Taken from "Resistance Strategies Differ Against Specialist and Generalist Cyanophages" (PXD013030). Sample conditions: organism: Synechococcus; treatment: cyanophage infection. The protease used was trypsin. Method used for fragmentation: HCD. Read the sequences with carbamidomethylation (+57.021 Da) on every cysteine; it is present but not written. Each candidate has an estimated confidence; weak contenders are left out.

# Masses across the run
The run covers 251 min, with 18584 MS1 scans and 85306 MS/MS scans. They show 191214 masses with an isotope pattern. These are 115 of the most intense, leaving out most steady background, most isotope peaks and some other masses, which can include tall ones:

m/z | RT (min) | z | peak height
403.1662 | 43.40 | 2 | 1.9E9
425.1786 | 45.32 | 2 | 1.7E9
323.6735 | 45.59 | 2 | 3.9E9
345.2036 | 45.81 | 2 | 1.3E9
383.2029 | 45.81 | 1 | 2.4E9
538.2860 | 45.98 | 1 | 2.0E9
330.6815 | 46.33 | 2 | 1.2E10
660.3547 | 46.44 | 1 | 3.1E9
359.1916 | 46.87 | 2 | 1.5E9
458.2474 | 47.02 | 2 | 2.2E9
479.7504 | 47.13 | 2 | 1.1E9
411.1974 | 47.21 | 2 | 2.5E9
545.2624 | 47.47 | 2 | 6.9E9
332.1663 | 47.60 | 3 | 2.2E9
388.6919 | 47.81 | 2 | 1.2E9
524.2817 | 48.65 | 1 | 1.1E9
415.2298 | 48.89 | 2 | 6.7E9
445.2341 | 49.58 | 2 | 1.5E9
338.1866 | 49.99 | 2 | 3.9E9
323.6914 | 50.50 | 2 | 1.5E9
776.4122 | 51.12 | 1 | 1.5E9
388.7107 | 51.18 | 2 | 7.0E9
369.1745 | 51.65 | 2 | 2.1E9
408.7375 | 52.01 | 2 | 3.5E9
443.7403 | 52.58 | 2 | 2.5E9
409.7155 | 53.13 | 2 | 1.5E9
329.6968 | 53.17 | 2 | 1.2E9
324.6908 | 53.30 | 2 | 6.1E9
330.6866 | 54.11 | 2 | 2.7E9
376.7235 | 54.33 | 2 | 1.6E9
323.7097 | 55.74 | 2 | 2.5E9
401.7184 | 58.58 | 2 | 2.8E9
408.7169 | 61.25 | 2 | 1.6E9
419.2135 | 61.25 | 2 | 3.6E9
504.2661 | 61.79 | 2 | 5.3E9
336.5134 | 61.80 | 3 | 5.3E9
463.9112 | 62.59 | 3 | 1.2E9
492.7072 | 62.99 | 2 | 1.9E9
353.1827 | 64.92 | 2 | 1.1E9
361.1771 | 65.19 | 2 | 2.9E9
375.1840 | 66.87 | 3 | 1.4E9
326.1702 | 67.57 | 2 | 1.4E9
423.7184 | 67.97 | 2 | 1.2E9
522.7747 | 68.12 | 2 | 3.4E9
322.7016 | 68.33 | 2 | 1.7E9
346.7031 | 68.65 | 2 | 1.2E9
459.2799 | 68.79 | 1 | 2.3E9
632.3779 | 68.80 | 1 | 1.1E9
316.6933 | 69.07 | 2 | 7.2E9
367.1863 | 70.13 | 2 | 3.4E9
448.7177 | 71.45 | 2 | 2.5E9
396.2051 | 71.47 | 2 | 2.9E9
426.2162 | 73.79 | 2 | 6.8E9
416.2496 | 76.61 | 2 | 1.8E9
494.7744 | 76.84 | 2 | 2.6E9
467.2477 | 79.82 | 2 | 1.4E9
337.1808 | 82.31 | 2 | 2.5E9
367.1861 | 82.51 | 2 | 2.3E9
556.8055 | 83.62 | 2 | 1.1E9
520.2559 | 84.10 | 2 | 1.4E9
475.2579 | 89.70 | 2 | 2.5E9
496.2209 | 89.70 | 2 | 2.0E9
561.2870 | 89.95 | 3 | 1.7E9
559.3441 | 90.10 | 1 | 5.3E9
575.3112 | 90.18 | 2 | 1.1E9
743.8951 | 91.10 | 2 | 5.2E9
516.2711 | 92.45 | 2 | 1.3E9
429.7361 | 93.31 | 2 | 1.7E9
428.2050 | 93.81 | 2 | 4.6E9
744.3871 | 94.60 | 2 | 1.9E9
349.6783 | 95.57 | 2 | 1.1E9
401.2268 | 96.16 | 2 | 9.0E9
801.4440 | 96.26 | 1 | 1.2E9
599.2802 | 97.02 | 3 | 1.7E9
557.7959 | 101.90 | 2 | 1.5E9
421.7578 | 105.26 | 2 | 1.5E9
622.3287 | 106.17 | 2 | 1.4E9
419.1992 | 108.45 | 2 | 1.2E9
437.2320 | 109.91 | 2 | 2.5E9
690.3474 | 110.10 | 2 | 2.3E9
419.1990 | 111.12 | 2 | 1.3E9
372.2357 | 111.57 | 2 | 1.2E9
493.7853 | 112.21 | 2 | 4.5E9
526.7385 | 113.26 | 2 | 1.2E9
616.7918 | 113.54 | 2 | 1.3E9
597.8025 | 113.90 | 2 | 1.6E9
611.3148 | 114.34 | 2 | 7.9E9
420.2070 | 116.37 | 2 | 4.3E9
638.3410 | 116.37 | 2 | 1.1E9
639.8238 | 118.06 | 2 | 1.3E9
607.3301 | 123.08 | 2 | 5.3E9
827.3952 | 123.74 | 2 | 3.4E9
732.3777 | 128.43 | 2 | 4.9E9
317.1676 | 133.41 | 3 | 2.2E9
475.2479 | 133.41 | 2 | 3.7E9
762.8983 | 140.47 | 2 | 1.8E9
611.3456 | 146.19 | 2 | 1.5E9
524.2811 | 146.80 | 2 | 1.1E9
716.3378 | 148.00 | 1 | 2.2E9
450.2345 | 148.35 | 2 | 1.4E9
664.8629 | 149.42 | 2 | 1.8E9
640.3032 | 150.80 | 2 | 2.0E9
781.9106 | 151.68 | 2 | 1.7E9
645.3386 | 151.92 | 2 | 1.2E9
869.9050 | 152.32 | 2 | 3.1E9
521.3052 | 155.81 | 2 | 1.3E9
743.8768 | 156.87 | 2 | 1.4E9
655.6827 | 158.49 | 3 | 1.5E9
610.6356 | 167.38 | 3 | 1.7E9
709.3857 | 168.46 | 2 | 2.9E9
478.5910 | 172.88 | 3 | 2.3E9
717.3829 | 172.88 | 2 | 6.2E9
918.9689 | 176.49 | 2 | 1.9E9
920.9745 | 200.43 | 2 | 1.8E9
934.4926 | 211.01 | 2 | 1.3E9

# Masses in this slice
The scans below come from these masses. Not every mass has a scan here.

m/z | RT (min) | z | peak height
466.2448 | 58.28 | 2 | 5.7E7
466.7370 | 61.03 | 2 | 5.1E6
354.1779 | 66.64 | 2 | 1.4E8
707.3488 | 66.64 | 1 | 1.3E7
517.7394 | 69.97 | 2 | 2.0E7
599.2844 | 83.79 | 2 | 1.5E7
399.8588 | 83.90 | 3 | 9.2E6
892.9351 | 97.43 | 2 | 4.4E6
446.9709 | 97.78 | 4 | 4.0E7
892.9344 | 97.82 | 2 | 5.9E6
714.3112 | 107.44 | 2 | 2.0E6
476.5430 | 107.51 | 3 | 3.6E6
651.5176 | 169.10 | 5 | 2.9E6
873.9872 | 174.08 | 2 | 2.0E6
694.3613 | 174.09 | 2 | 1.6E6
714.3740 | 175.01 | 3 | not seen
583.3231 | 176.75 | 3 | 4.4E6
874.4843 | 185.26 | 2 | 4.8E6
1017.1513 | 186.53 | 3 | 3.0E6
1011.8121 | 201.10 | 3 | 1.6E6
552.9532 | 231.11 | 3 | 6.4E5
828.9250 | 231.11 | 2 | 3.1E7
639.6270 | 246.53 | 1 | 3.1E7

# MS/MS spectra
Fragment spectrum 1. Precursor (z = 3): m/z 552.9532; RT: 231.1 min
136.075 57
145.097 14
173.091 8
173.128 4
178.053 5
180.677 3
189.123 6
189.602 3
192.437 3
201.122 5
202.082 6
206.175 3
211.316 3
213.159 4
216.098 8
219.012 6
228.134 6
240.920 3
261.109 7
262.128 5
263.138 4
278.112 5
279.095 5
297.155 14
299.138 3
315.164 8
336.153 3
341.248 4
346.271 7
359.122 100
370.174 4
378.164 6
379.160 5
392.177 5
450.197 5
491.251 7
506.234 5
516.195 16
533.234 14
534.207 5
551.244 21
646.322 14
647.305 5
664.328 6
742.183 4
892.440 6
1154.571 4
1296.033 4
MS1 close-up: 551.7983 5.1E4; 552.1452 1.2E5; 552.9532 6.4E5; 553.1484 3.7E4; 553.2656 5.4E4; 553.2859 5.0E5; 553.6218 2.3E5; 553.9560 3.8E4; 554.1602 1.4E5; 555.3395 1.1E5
Annotated peaks: 189.123 is y2 +LG, 173.091 is b2 +TA, 336.153 is b3 +Y, 450.197 is b4 +N, 551.244 is b5 +T, 664.328 is b6 +L, 892.440 is b8 +LD, 1154.571 is b10 +YV, 533.234 is b5-H2O, 646.322 is b6-H2O, 647.305 is b6-NH3, 145.097 is a2, 297.155 is int INS-H2O, 315.164 is int INS, 378.164 is int DYV, 379.160 is int YNT, 392.177 is int LDY, 491.251 is int LDYV, 136.075 is immonium Y
Plausible peptides:
1. TAYNTLLDYVINSLG: very strong, 99%

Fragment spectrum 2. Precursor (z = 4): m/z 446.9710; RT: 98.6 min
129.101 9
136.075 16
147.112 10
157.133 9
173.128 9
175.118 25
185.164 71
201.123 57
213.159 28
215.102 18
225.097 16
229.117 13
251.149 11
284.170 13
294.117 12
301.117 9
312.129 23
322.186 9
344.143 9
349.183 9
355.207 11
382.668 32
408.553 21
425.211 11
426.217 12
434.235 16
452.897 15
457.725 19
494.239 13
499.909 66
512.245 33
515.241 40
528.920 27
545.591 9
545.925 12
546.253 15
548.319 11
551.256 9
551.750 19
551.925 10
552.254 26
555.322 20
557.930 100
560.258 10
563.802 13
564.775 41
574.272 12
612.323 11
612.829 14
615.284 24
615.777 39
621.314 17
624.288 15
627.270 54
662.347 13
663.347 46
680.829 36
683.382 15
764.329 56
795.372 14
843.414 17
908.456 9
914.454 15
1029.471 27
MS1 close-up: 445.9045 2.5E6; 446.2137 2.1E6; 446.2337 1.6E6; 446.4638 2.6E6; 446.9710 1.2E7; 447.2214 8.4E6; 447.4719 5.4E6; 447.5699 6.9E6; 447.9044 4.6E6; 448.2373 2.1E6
Annotated peaks: 175.118 is y1 +R, 349.183 is y3 +SS, 512.245 is y4 +Y, 627.270 is y5 +D, 764.329 is y6 +H, 382.668 is y6++, 560.258 is y9++ +QNI, 624.288 is y10++ +Q, 680.829 is y11++ +L, 499.909 is y12+++ +H, 528.920 is y13+++ +S, 557.930 is y14+++ +S, 201.123 is b2 +LS, 425.211 is b4 +SH, 908.456 is b8, 551.256 is y9-H2O++, 551.750 is y9-NH3++, 615.284 is y10-H2O++, 615.777 is y10-NH3++, 173.128 is a2, 225.097 is int SH, 251.149 is int HL, 294.117 is int SSH-H2O, 312.129 is int SSH, 136.075 is immonium Y, 552.254 is y9-NH3++ isotope
Plausible peptides:
1. LSSHLQQNIHDYSSR: very strong, 99%

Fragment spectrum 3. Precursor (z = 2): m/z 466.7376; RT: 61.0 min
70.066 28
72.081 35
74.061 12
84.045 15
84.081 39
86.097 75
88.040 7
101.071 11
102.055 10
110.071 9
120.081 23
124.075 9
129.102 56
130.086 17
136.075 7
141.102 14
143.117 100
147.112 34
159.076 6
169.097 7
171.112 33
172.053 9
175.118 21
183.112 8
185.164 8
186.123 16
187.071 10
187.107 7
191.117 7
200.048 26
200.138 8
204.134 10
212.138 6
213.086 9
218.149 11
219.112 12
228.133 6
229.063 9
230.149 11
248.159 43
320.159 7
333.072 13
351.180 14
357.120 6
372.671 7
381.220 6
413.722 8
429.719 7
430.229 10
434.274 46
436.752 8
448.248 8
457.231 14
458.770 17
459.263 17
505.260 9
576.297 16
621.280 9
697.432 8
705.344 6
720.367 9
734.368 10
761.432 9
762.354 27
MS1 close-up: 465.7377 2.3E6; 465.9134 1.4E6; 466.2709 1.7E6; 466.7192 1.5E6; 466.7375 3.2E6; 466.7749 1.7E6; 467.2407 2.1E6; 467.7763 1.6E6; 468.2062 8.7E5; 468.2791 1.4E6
Annotated peaks: 147.112 is y1 +K, 218.149 is y2 +A, 505.260 is y5 +ATN[Deamidated], 576.297 is y6 +A, 705.344 is y7 +E, 762.354 is y8 +G, 171.112 is b2 +GL, 228.133 is b3 +G, 129.102 is y1-H2O, 130.086 is y1-NH3, 143.117 is a2, 200.138 is a3, 74.061 is immonium T, 84.045 is immonium E-H2O, 84.081 is immonium K-NH3, 86.097 is immonium L/I, 102.055 is immonium E
Plausible peptides:
1. GLGEAATN[Deamidated]AK: strong, 95%

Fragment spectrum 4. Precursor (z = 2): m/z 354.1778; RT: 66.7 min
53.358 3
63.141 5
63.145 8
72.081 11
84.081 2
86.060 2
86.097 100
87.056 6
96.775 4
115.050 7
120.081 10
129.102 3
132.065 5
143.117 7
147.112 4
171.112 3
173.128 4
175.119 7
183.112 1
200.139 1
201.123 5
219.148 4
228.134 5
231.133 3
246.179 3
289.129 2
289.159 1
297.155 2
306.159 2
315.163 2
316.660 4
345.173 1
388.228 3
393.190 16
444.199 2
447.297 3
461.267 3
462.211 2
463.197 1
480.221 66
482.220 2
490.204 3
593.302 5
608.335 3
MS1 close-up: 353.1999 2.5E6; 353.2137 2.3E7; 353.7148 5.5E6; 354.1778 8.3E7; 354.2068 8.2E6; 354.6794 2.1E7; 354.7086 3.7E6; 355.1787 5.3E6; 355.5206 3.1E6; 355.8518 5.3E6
Annotated peaks: 175.119 is y1 +R, 306.159 is y2 +M, 393.190 is y3 +S, 480.221 is y4 +S, 593.302 is y5 +L, 297.155 is y5++, 115.050 is b2 +GG, 228.134 is b3 +L, 315.163 is b4 +S, 289.129 is y2-NH3, 462.211 is y4-H2O, 463.197 is y4-NH3, 316.660 is y6-H2O++, 87.056 is a2, 200.139 is a3, 345.173 is precursor-H2O++, 143.117 is int GL-CO, 171.112 is int GL, 173.128 is int LS-CO, 183.112 is int LS-H2O, 201.123 is int LS, 86.097 is immonium L/I
Plausible peptides:
1. GGLSSMR: very strong, 99%

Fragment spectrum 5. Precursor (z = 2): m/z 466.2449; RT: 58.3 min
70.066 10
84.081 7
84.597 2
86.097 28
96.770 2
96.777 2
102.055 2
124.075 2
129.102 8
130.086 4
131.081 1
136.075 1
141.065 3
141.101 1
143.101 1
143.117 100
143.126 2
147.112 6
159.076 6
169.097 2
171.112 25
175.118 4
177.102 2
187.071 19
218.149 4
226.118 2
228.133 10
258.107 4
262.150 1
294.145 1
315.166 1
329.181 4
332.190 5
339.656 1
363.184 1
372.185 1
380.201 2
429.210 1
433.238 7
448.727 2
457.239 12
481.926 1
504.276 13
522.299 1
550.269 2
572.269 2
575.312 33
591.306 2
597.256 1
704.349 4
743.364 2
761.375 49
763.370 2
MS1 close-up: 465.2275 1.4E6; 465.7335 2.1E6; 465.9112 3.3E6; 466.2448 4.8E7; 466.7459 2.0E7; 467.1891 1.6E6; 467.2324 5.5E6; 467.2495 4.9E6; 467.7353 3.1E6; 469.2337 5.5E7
Relative to scan 3, this peptide measures about 0.99 Da lighter. The peaks in common include that scan's b2, b3, y1 and y2. Shifted by that mass: scan 3's y5 to 504.276, y6 to 575.312, y7 to 704.349, y8 to 761.375.
Annotated peaks: 147.112 is y1 +K, 218.149 is y2 +A, 332.190 is y3 +N, 433.238 is y4 +T, 504.276 is y5 +A, 575.312 is y6 +A, 704.349 is y7 +E, 761.375 is y8 +G, 171.112 is b2 +GL, 228.133 is b3 +G, 129.102 is y1-H2O, 130.086 is y1-NH3, 315.166 is y3-NH3, 743.364 is y8-H2O, 372.185 is y8-H2O++, 143.117 is a2, 457.239 is precursor-H2O++, 159.076 is int GE-CO, 187.071 is int GE, 258.107 is int GEA, 84.081 is immonium K-NH3, 86.097 is immonium L/I, 102.055 is immonium E
Plausible peptides:
1. GLGEAATNAK: very strong, 99%

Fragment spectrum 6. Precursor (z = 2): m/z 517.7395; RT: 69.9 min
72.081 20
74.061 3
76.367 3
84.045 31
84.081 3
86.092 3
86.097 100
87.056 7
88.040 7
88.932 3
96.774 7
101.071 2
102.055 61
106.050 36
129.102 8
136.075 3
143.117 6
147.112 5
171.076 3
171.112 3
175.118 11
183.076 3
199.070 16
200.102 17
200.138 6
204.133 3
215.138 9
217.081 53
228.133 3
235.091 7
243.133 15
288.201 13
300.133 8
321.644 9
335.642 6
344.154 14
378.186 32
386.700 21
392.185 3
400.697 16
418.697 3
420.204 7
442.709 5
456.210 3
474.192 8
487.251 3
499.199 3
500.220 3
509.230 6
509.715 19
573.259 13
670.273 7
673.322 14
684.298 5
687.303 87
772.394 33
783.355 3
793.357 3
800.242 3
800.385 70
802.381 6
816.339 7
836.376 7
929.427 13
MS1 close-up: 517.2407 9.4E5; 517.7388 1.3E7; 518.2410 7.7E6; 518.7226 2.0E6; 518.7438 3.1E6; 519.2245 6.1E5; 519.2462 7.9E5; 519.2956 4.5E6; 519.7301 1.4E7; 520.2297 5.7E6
Annotated peaks: 106.050 is y1 +S, 235.091 is y2 +E, 474.192 is b4, 573.259 is b5 +V, 687.303 is b6 +N, 344.154 is b6++, 800.385 is b7 +L, 400.697 is b7++, 929.427 is b8 +E, 88.040 is y1-H2O, 217.081 is y2-H2O, 670.273 is b6-NH3, 335.642 is b6-NH3++, 783.355 is b7-NH3, 392.185 is b7-NH3++, 456.210 is b8-H2O++, 772.394 is a7, 509.230 is precursor-NH3++, 200.138 is int NL-CO, 215.138 is int LE-CO, 228.133 is int NL, 243.133 is int LE, 72.081 is immonium V, 84.045 is immonium E-H2O, 86.097 is immonium L/I, 87.056 is immonium N, 102.055 is immonium E
Plausible peptides:
1. SDRDVNLES: very strong, 98%

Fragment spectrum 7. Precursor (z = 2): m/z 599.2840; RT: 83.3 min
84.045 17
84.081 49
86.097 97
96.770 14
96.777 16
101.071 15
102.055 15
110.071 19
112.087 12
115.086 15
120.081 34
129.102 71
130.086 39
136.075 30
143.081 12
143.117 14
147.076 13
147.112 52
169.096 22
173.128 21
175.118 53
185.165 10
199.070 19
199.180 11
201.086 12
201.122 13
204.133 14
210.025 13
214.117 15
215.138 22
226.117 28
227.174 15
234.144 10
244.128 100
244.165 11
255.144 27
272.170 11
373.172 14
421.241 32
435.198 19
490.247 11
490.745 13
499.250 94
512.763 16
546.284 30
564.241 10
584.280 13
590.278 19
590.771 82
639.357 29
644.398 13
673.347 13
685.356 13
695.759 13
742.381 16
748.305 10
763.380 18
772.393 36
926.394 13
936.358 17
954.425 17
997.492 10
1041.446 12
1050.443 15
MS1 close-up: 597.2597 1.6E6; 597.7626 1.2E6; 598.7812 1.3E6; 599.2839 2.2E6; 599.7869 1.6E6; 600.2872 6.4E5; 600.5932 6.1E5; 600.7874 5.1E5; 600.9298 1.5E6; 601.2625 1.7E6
Annotated peaks: 175.118 is y1 +R, 272.170 is y2 +P, 763.380 is y6, 1041.446 is y8 +YD, 435.198 is b3 +RYD, 564.241 is b4 +E, 926.394 is b7 +QFS, 255.144 is y2-NH3, 590.278 is precursor-H2O++, 590.771 is precursor-NH3++, 84.045 is immonium E-H2O, 101.071 is immonium Q, 102.055 is immonium E, 112.087 is immonium R-NH3, 120.081 is immonium F, 136.075 is immonium Y
Plausible peptides:
1. RYDEQFSPR: very strong, 99%

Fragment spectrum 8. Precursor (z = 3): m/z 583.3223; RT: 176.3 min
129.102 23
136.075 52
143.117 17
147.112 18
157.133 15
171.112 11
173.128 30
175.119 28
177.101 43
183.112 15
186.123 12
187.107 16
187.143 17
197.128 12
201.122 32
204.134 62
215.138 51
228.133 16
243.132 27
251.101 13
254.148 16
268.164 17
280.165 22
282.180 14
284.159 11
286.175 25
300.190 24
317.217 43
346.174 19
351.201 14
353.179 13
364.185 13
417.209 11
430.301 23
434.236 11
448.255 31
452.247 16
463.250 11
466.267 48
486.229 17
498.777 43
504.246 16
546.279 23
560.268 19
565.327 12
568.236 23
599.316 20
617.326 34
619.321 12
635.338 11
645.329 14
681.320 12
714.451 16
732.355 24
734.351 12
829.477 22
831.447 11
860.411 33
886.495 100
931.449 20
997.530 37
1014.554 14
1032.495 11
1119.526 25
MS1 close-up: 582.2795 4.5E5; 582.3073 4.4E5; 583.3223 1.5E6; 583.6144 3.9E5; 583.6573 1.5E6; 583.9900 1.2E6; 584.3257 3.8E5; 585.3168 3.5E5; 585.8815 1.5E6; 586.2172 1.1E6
Annotated peaks: 147.112 is y1 +K, 204.134 is y2 +G, 317.217 is y3 +I, 430.301 is y4 +L, 714.451 is y7 +GNL, 829.477 is y8 +N[Deamidated], 886.495 is y9 +G, 1014.554 is y10 +Q, 201.122 is b2 +LS, 364.185 is b3 +Y, 463.250 is b4 +V, 635.338 is b6 +AT, 129.102 is y1-H2O, 186.123 is y2-H2O, 187.107 is y2-NH3, 300.190 is y3-NH3, 997.530 is y10-NH3, 183.112 is b2-H2O, 346.174 is b3-H2O, 617.326 is b6-H2O, 173.128 is a2, 143.117 is int VA-CO, 171.112 is int VA, 228.133 is int VQ, 251.101 is int SY, 136.075 is immonium Y
Plausible peptides:
1. LSYVATVQGN[Deamidated]GNLLIGK: very strong, 98%

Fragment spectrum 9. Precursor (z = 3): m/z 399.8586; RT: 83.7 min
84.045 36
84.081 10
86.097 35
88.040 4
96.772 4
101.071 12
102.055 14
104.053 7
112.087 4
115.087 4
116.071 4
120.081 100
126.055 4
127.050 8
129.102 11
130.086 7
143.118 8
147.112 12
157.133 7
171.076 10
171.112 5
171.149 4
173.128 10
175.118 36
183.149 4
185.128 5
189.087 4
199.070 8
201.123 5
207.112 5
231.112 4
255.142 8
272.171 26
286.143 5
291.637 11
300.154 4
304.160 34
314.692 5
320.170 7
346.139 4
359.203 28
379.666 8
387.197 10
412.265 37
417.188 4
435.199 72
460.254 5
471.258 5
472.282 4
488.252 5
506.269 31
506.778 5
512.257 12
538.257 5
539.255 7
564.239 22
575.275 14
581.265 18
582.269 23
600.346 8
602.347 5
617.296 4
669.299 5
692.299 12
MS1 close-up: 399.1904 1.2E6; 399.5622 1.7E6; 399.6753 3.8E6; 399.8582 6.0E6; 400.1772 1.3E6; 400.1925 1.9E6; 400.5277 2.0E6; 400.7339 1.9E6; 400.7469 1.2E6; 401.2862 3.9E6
Same neutral mass as scan 7, in a different charge state and at about the same time. Shared peaks include that scan's b3, b4, y1 and y2.
Annotated peaks: 175.118 is y1 +R, 272.171 is y2 +P, 359.203 is y3 +S, 506.269 is y4 +F, 320.170 is b2 +RY, 435.199 is b3 +D, 564.239 is b4 +E, 692.299 is b5 +Q, 255.142 is y2-NH3, 617.296 is y5-NH3, 417.188 is b3-H2O, 84.045 is immonium E-H2O, 88.040 is immonium D, 101.071 is immonium Q, 102.055 is immonium E, 112.087 is immonium R-NH3, 120.081 is immonium F
Plausible peptides:
1. RYDEQFSPR: very strong, 99%

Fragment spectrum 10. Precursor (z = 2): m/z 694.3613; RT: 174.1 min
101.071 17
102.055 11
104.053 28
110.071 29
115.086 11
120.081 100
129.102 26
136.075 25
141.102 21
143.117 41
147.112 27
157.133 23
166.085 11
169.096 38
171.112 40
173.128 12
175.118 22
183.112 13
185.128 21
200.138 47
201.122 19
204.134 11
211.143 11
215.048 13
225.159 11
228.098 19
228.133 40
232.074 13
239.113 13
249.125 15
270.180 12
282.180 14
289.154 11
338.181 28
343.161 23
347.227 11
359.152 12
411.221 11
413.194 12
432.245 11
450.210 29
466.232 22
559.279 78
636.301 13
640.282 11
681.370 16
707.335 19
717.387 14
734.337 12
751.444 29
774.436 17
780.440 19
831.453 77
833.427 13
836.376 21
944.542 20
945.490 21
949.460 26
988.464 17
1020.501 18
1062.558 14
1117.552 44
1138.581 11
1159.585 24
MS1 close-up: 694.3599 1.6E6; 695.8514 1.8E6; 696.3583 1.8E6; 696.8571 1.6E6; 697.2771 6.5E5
Annotated peaks: 147.112 is y1 +K, 204.134 is y2 +G, 185.128 is b2 +AL, 129.102 is y1-H2O, 157.133 is a2, 104.053 is immonium M, 110.071 is immonium H, 136.075 is immonium Y
Plausible peptides:
1. ALLAYMWTHPGK: weak, 45%
2. something unlisted: weak, 55%

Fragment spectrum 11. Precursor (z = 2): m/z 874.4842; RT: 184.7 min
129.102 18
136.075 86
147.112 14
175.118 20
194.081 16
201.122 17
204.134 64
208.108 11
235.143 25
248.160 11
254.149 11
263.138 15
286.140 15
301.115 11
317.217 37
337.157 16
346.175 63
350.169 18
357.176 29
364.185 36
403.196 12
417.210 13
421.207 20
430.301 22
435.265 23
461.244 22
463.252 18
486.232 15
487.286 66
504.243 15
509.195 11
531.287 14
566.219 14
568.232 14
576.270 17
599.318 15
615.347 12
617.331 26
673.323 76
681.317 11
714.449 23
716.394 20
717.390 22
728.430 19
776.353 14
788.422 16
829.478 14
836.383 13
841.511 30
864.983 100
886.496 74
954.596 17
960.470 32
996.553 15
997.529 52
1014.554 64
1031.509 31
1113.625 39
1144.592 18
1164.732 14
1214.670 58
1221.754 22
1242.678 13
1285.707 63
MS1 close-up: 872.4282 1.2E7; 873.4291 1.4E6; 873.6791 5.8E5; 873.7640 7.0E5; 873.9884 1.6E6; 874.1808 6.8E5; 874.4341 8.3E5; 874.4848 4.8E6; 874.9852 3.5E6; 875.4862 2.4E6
Same neutral mass as scan 8, at another charge, but 8 min later. The peaks in common include scan 8's y1, y2, y3, y4, y7, y8, y9 and y10.
Annotated peaks: 147.112 is y1 +K, 204.134 is y2 +G, 317.217 is y3 +I, 430.301 is y4 +L, 714.449 is y7 +GNL, 829.478 is y8 +N[Deamidated], 886.496 is y9 +G, 1014.554 is y10 +Q, 1113.625 is y11 +V, 1214.670 is y12 +T, 1285.707 is y13 +A, 201.122 is b2 +LS, 364.185 is b3 +Y, 463.252 is b4 +V, 129.102 is y1-H2O, 997.529 is y10-NH3, 346.175 is b3-H2O, 617.331 is b6-H2O, 716.394 is b7-H2O, 235.143 is int YV-CO, 263.138 is int YV, 301.115 is int QGN[Deamidated], 350.169 is int SYV, 421.207 is int SYVA, 136.075 is immonium Y
Plausible peptides:
1. LSYVATVQGN[Deamidated]GNLLIGK: very strong, 98%

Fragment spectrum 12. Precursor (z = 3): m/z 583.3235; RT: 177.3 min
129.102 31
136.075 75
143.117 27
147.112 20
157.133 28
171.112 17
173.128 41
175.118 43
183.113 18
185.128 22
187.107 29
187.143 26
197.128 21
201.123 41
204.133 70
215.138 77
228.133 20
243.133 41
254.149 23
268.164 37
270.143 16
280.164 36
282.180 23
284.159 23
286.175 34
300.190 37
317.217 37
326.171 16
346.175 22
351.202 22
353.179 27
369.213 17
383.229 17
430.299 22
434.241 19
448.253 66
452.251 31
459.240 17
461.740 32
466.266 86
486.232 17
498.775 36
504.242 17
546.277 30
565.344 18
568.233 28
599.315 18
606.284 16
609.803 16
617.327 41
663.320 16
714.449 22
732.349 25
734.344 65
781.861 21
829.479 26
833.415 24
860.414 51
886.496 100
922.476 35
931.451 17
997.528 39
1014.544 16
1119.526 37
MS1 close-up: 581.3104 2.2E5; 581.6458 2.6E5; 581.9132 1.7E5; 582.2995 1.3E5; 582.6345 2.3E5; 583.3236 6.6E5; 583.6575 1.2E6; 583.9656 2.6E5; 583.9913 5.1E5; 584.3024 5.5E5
The same precursor as scan 8. The peaks in common include scan 8's b2, y1, y2, y3, y4, y7, y8 and y9.
Annotated peaks: 147.112 is y1 +K, 204.133 is y2 +G, 317.217 is y3 +I, 430.299 is y4 +L, 714.449 is y7 +GNL, 829.479 is y8 +N[Deamidated], 886.496 is y9 +G, 201.123 is b2 +LS, 129.102 is y1-H2O, 187.107 is y2-NH3, 300.190 is y3-NH3, 997.528 is y10-NH3, 183.113 is b2-H2O, 346.175 is b3-H2O, 617.327 is b6-H2O, 173.128 is a2, 136.075 is immonium Y
Plausible peptides:
1. LSYVATVQGN[Deamidated]GNLLIGK: very strong, 98%

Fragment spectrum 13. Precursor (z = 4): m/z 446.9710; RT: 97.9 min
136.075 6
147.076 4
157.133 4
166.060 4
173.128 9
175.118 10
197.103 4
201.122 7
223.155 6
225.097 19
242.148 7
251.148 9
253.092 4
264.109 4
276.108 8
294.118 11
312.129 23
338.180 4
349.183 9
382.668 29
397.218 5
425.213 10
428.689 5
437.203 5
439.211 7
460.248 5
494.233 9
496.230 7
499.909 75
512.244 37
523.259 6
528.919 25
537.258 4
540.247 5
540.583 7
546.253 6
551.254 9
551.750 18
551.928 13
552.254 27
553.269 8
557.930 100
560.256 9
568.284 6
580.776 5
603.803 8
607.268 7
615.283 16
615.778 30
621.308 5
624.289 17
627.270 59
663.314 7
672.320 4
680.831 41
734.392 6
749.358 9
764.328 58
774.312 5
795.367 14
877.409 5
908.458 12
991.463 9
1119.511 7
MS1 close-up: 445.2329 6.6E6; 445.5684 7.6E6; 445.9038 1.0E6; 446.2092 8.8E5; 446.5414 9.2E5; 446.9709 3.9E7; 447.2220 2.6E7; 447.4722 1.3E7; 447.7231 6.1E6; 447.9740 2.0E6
The same precursor as scan 2. Shared peaks include scan 2's y6, y6++, y9++, y10++, y11++, y12+++, y13+++ and y14+++.
Annotated peaks: 175.118 is y1 +R, 349.183 is y3 +SS, 512.244 is y4 +Y, 627.270 is y5 +D, 764.328 is y6 +H, 382.668 is y6++, 877.409 is y7 +I, 439.211 is y7++, 991.463 is y8 +N, 496.230 is y8++, 1119.511 is y9 +Q, 560.256 is y9++, 624.289 is y10++ +Q, 680.831 is y11++ +L, 749.358 is y12++ +H, 499.909 is y12+++, 528.919 is y13+++ +S, 557.930 is y14+++ +S, 201.122 is b2 +LS, 425.213 is b4 +SH, 908.458 is b8, 494.233 is y4-H2O, 551.254 is y9-H2O++, 551.750 is y9-NH3++, 615.283 is y10-H2O++, 615.778 is y10-NH3++, 672.320 is y11-NH3++, 173.128 is a2, 397.218 is a4, 197.103 is int SH-CO, 223.155 is int HL-CO, 225.097 is int SH, 242.148 is int LQ, 251.148 is int HL, 253.092 is int HD, 294.118 is int SSH-H2O, 312.129 is int SSH, 338.180 is int SHL, 136.075 is immonium Y
Plausible peptides:
1. LSSHLQQNIHDYSSR: very strong, 99%

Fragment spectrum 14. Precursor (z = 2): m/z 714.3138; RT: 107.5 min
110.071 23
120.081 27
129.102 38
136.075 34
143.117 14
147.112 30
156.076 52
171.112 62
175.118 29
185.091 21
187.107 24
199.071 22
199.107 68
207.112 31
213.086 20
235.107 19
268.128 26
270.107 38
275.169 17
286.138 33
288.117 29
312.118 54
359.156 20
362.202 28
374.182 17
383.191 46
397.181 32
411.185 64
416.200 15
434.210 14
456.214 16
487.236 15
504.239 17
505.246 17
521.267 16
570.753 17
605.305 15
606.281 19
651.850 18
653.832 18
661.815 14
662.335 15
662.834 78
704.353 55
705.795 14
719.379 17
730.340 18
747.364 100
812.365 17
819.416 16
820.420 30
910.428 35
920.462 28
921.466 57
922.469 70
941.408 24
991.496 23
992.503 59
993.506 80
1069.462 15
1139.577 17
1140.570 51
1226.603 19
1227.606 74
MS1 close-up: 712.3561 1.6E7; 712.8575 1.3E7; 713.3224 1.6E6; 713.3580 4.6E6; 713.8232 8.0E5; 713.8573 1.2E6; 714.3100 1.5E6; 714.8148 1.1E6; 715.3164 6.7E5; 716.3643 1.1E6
Annotated peaks: 156.076 is y1 +H, 374.182 is y3 +FA, 812.365 is y7, 941.408 is y8 +E, 1069.462 is y9 +Q, 570.753 is y10++ +A, 606.281 is y11++ +A, 288.117 is b3 +DTA, 359.156 is b4 +A, 199.071 is b2-H2O, 270.107 is b3-H2O, 705.795 is precursor-NH3++, 110.071 is immonium H, 120.081 is immonium F
Plausible peptides:
1. DTAAQETEHAFAH: very strong, 99%

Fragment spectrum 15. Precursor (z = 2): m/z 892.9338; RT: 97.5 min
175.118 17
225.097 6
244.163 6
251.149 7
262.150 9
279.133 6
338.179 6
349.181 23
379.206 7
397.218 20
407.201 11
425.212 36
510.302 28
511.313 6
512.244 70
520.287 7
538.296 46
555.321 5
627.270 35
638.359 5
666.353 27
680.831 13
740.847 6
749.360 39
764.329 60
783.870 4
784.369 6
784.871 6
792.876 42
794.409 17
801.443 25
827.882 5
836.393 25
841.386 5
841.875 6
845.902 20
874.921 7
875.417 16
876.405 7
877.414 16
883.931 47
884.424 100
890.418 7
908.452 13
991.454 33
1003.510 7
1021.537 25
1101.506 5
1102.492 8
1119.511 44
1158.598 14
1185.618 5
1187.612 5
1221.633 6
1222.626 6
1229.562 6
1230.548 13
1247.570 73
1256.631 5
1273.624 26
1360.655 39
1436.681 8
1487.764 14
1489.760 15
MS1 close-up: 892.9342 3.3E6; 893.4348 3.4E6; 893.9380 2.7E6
The same neutral mass as scan 2, in a different charge state. Recurring here: that scan's b4, b8, y1, y3, y4, y5, y6 and y11++.
Annotated peaks: 175.118 is y1 +R, 262.150 is y2 +S, 349.181 is y3 +S, 512.244 is y4 +Y, 627.270 is y5 +D, 764.329 is y6 +H, 877.414 is y7 +I, 991.454 is y8 +N, 1119.511 is y9 +Q, 1247.570 is y10 +Q, 1360.655 is y11 +L, 680.831 is y11++, 749.360 is y12++ +H, 792.876 is y13++ +S, 836.393 is y14++ +S, 425.212 is b4, 538.296 is b5 +L, 666.353 is b6 +Q, 794.409 is b7 +Q, 908.452 is b8 +N, 1021.537 is b9 +I, 1158.598 is b10 +H, 1273.624 is b11 +D, 1436.681 is b12 +Y, 1101.506 is y9-H2O, 1102.492 is y9-NH3, 1229.562 is y10-H2O, 1230.548 is y10-NH3, 740.847 is y12-NH3++, 783.870 is y13-H2O++, 784.369 is y13-NH3++, 827.882 is y14-NH3++, 407.201 is b4-H2O, 520.287 is b5-H2O, 397.218 is a4, 510.302 is a5, 638.359 is a6, 883.931 is precursor-H2O++, 884.424 is precursor-NH3++, 225.097 is int SH, 251.149 is int HL, 338.179 is int SHL, 379.206 is int HLQ, 784.871 is y13-NH3++ isotope
Plausible peptides:
1. LSSHLQQNIHDYSSR: very strong, 99%

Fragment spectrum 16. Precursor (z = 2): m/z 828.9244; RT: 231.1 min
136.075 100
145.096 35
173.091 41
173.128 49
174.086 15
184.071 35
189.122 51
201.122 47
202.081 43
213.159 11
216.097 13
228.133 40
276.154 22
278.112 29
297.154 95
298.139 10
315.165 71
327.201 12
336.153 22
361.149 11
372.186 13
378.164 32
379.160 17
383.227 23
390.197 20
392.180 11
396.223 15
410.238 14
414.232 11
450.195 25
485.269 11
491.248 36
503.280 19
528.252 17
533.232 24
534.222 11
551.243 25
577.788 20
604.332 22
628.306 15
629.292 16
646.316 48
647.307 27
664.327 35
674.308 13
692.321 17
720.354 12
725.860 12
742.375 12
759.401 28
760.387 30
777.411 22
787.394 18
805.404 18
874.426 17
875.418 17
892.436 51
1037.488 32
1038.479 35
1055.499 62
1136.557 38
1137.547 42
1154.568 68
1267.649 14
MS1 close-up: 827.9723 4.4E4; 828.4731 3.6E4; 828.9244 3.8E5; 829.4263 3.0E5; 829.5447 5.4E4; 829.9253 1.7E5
Same neutral mass as scan 1, at another charge and at about the same time. Shared peaks include scan 1's b2, b3, b4, b5, b6, b8, b10 and y2.
Annotated peaks: 189.122 is y2 +LG, 276.154 is y3 +S, 390.197 is y4 +N, 503.280 is y5 +I, 173.091 is b2 +TA, 336.153 is b3 +Y, 450.195 is b4 +N, 551.243 is b5 +T, 664.327 is b6 +L, 777.411 is b7 +L, 892.436 is b8 +D, 1055.499 is b9 +Y, 1154.568 is b10 +V, 1267.649 is b11 +I, 372.186 is y4-H2O, 485.269 is y5-H2O, 533.232 is b5-H2O, 534.222 is b5-NH3, 646.316 is b6-H2O, 647.307 is b6-NH3, 759.401 is b7-H2O, 760.387 is b7-NH3, 874.426 is b8-H2O, 875.418 is b8-NH3, 1037.488 is b9-H2O, 1038.479 is b9-NH3, 1136.557 is b10-H2O, 1137.547 is b10-NH3, 145.096 is a2, 173.128 is int SL-CO, 174.086 is int NS-CO, 184.071 is int NS-H2O, 201.122 is int SL, 202.081 is int NS, 213.159 is int VI, 216.097 is int NT, 228.133 is int IN, 278.112 is int YN, 297.154 is int INS-H2O, 315.165 is int INS, 327.201 is int VIN, 361.149 is int YNT-H2O, 378.164 is int DYV, 379.160 is int YNT, 392.180 is int LDY, 414.232 is int VINS, 491.248 is int LDYV, 136.075 is immonium Y
Plausible peptides:
1. TAYNTLLDYVINSLG: very strong, 99%

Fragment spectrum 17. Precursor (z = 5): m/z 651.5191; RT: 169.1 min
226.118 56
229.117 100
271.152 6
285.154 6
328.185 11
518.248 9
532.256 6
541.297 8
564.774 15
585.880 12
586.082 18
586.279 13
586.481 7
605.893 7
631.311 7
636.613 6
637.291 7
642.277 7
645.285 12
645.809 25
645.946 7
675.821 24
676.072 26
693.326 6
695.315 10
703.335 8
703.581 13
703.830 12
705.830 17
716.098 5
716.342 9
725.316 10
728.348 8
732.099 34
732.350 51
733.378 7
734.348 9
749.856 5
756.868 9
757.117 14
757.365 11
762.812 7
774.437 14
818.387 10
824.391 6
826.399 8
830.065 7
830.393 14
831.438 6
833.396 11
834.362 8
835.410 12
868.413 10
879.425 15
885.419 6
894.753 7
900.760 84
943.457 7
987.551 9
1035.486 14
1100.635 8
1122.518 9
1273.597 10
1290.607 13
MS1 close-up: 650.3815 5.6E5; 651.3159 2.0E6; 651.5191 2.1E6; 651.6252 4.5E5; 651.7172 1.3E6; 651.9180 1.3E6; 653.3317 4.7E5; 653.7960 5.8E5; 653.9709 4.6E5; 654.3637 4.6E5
Annotated peaks: 532.256 is y4, 695.315 is y5 +Y, 1035.486 is y9, 518.248 is y9++, 1122.518 is y10 +S, 1290.607 is y12 +PA, 645.809 is y12++, 830.065 is y22+++, 868.413 is y23+++ +D, 900.760 is y24+++ +P, 585.880 is y26^5 +PQ, 229.117 is b2 +VE, 328.185 is b3 +V, 637.291 is y12-NH3++, 705.830 is y13-NH3++, 586.082 is y26^5 isotope, 586.279 is y26^5 2nd isotope, 586.481 is y26^5 3rd isotope, 830.393 is y22+++ isotope
Plausible peptides:
1. VEVPQPDGSRFEEEILHPASPGSVYHM[Oxidation]TK selected as M+1: strong, 85%
2. something unlisted: very weak, 15%

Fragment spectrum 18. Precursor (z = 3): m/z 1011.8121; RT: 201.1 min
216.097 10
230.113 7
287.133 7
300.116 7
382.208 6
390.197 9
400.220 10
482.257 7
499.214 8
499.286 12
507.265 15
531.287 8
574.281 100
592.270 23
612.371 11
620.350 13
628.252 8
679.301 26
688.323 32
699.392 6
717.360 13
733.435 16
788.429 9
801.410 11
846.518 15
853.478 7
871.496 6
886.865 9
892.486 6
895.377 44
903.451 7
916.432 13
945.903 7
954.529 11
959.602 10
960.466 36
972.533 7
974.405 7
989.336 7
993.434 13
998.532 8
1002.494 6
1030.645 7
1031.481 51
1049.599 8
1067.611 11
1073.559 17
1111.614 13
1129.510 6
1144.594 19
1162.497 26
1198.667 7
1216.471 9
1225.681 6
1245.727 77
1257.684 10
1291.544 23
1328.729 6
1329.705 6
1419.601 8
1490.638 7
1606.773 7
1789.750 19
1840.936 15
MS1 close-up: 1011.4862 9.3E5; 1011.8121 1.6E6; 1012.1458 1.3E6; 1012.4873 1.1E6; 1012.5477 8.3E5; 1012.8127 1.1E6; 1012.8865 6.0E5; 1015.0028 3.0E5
Annotated peaks: 390.197 is y3 +NEK, 574.281 is y5 +PS, 688.323 is y6 +N, 801.410 is y7 +L, 916.432 is y8 +D, 1162.497 is y10 +MD, 1291.544 is y11 +E, 1419.601 is y12 +Q, 1490.638 is y13 +A, 1789.750 is y16 +PSD, 895.377 is y16++, 945.903 is y17++ +T, 974.405 is y18++ +G, 400.220 is b4, 499.286 is b5 +V, 612.371 is b6 +L, 972.533 is b10, 230.113 is y4-H2O++, 886.865 is y16-NH3++, 382.208 is b4-H2O, 482.257 is b5-NH3, 853.478 is b9-H2O, 954.529 is b10-H2O, 1067.611 is b11-H2O, 1225.681 is b13-H2O, 300.116 is int PSD, 499.214 is int PSDAQ, 628.252 is int PSDAQE
Plausible peptides:
1. GLTQVLSTATLGTPSDAQEMDDLNPSNEK selected as M+1: very strong, 99%

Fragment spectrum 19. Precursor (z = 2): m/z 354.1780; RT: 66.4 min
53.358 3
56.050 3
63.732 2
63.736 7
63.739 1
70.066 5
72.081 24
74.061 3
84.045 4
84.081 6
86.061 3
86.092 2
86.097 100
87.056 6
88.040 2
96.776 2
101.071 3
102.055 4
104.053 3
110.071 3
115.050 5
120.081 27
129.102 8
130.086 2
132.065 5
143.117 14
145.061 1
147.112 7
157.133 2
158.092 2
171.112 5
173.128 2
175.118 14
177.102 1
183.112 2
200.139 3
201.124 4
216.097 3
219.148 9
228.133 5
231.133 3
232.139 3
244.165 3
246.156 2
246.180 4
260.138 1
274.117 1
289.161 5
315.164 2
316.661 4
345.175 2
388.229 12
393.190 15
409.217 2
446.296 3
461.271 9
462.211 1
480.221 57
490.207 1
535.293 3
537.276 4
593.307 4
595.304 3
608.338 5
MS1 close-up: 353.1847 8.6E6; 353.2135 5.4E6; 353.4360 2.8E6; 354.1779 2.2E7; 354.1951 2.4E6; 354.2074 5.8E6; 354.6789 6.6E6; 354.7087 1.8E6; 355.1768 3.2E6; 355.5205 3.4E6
Same precursor as scan 4 and at about the same time. Recurring here: that scan's b2, b3, b4, y1, y3, y4 and y5.
Annotated peaks: 175.118 is y1 +R, 393.190 is y3 +SM, 480.221 is y4 +S, 593.307 is y5 +L, 115.050 is b2 +GG, 228.133 is b3 +L, 315.164 is b4 +S, 158.092 is y1-NH3, 462.211 is y4-H2O, 316.661 is y6-H2O++, 87.056 is a2, 200.139 is a3, 345.175 is precursor-H2O++, 143.117 is int GL-CO, 171.112 is int GL, 173.128 is int LS-CO, 183.112 is int LS-H2O, 201.124 is int LS, 86.097 is immonium L/I, 104.053 is immonium M
Plausible peptides:
1. GGLSSMR: strong, 90%

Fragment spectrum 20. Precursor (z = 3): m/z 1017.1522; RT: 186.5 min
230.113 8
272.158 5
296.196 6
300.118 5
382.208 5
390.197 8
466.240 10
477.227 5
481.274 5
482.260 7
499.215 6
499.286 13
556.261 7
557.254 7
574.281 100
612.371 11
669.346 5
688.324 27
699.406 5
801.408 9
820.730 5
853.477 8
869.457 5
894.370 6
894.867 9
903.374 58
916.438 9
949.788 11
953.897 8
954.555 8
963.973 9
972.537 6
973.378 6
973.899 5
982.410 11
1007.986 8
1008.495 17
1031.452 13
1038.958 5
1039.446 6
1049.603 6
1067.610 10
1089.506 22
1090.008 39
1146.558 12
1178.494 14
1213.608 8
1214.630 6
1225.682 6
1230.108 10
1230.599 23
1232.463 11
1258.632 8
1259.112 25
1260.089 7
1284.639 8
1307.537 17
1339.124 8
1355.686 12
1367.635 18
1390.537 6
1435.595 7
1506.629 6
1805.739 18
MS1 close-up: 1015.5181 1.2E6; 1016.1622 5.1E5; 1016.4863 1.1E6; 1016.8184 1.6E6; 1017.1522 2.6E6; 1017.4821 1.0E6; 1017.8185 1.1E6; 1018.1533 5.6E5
Annotated peaks: 390.197 is y3 +NEK, 477.227 is y4 +S, 574.281 is y5 +P, 688.324 is y6 +N, 801.408 is y7 +L, 916.438 is y8 +D, 1031.452 is y9 +D, 1178.494 is y10 +M[Oxidation], 1307.537 is y11 +E, 1435.595 is y12 +Q, 1506.629 is y13 +A, 1805.739 is y16 +PSD, 903.374 is y16++, 953.897 is y17++ +T, 982.410 is y18++ +G, 1038.958 is y19++ +L, 272.158 is b3 +GLT, 499.286 is b5 +QV, 612.371 is b6 +L, 699.406 is b7 +S, 972.537 is b10 +TAT, 230.113 is y4-H2O++, 557.254 is y5-NH3, 894.370 is y16-H2O++, 894.867 is y16-NH3++, 973.899 is y18-NH3++, 382.208 is b4-H2O, 481.274 is b5-H2O, 482.260 is b5-NH3, 853.477 is b9-H2O, 1067.610 is b11-H2O, 1225.682 is b13-H2O, 300.118 is int PSD, 499.215 is int PSDAQ
Plausible peptides:
1. GLTQVLSTATLGTPSDAQEM[Oxidation]DDLNPSNEK selected as M+1: very strong, 99%

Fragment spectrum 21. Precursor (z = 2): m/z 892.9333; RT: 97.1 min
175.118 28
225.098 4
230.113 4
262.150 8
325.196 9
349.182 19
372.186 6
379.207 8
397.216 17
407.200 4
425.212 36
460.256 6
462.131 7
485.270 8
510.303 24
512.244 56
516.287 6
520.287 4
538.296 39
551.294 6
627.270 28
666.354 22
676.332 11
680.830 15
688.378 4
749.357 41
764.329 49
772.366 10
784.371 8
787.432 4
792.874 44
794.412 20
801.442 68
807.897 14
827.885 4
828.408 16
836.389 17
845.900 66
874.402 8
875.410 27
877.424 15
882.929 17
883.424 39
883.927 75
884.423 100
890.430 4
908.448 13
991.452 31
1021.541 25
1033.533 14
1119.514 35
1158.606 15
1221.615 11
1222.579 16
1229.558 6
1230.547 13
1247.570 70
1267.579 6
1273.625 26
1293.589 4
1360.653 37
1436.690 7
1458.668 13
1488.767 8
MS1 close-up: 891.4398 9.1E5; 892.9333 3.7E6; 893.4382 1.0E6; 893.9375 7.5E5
Same precursor as scan 15 and at about the same time. Shared peaks include that scan's y8, y9, y10, y11, y11++, y12++, y13++ and y14++.
Annotated peaks: 175.118 is y1 +R, 262.150 is y2 +S, 349.182 is y3 +S, 512.244 is y4 +Y, 627.270 is y5 +D, 764.329 is y6 +H, 991.452 is y8 +NI, 1119.514 is y9 +Q, 1247.570 is y10 +Q, 1360.653 is y11 +L, 680.830 is y11++, 749.357 is y12++ +H, 792.874 is y13++ +S, 836.389 is y14++ +S, 425.212 is b4, 538.296 is b5 +L, 666.354 is b6 +Q, 794.412 is b7 +Q, 908.448 is b8 +N, 1021.541 is b9 +I, 1158.606 is b10 +H, 1273.625 is b11 +D, 1436.690 is b12 +Y, 1229.558 is y10-H2O, 1230.547 is y10-NH3, 827.885 is y14-NH3++, 407.200 is b4-H2O, 520.287 is b5-H2O, 397.216 is a4, 510.303 is a5, 883.927 is precursor-H2O++, 884.423 is precursor-NH3++, 225.098 is int SH, 379.207 is int HLQ
Plausible peptides:
1. LSSHLQQNIHDYSSR: very strong, 99%

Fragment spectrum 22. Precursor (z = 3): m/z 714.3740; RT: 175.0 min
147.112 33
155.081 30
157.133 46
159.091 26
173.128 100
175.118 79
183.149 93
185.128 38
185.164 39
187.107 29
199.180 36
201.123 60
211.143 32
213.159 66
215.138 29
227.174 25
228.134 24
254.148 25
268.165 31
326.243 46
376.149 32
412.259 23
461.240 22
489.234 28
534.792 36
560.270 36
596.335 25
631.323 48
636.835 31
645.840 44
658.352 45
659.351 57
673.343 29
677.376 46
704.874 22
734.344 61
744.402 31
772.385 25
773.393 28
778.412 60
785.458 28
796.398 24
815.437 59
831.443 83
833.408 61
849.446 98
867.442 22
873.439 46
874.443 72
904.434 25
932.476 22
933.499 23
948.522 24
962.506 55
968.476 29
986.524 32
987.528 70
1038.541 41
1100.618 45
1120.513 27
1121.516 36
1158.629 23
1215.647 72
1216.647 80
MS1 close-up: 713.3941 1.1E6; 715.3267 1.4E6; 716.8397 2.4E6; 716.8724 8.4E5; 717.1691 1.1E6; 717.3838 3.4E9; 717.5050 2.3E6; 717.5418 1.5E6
Annotated peaks: nothing assigned
Plausible peptides: unassigned

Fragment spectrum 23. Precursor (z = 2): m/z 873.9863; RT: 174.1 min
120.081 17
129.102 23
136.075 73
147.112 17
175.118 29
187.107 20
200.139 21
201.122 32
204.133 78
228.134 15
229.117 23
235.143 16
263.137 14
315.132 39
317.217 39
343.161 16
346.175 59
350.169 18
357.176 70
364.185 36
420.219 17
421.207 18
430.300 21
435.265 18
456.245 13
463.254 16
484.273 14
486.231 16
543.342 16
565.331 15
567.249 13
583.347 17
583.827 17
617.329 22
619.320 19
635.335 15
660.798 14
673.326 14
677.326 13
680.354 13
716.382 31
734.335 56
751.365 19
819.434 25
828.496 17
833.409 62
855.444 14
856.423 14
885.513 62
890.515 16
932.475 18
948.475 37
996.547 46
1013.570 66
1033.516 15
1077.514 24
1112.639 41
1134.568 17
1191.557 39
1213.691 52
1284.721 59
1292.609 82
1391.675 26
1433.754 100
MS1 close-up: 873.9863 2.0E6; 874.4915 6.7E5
Against scan 8, this peptide measures about 0.99 Da lighter. Recurring here: that scan's b2, b3, b4, b6, y1, y2, y3 and y4. Shifted by that mass: scan 8's y8 to 828.496, y9 to 885.513, y10 to 1013.570.
Annotated peaks: 147.112 is y1 +K, 204.133 is y2 +G, 317.217 is y3 +I, 430.300 is y4 +L, 828.496 is y8, 885.513 is y9 +G, 1013.570 is y10 +Q, 1112.639 is y11 +V, 1213.691 is y12 +T, 1284.721 is y13 +A, 201.122 is b2 +LS, 364.185 is b3 +Y, 463.254 is b4 +V, 635.335 is b6 +AT, 129.102 is y1-H2O, 187.107 is y2-NH3, 996.547 is y10-NH3, 346.175 is b3-H2O, 617.329 is b6-H2O, 200.139 is int VQ-CO, 228.134 is int VQ, 235.143 is int YV-CO, 263.137 is int YV, 350.169 is int SYV, 421.207 is int SYVA, 136.075 is immonium Y
Plausible peptides:
1. LSYVATVQGNGNLLIGK: very strong, 99%

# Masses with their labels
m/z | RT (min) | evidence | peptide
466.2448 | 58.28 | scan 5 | GLGEAATNAK
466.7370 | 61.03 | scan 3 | GLGEAATN[Deamidated]AK
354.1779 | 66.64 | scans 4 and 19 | GGLSSMR
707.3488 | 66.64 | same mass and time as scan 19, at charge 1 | GGLSSMR
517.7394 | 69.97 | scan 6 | SDRDVNLES
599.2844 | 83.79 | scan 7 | RYDEQFSPR
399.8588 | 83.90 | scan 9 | RYDEQFSPR
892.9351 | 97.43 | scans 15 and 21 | LSSHLQQNIHDYSSR
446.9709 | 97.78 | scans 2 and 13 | LSSHLQQNIHDYSSR
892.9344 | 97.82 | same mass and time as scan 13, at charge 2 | LSSHLQQNIHDYSSR
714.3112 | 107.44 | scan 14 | DTAAQETEHAFAH
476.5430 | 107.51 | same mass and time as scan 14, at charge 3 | DTAAQETEHAFAH
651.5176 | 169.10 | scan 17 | VEVPQPDGSRFEEEILHPASPGSVYHM[Oxidation]TK selected as M+1
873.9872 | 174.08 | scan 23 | LSYVATVQGNGNLLIGK
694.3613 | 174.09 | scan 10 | ALLAYMWTHPGK (only a guess)
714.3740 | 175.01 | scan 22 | unassigned
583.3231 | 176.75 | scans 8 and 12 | LSYVATVQGN[Deamidated]GNLLIGK
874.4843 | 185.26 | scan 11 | LSYVATVQGN[Deamidated]GNLLIGK
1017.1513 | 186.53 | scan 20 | GLTQVLSTATLGTPSDAQEM[Oxidation]DDLNPSNEK selected as M+1
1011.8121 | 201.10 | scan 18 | GLTQVLSTATLGTPSDAQEMDDLNPSNEK selected as M+1
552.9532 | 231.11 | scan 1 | TAYNTLLDYVINSLG
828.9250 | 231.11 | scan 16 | TAYNTLLDYVINSLG
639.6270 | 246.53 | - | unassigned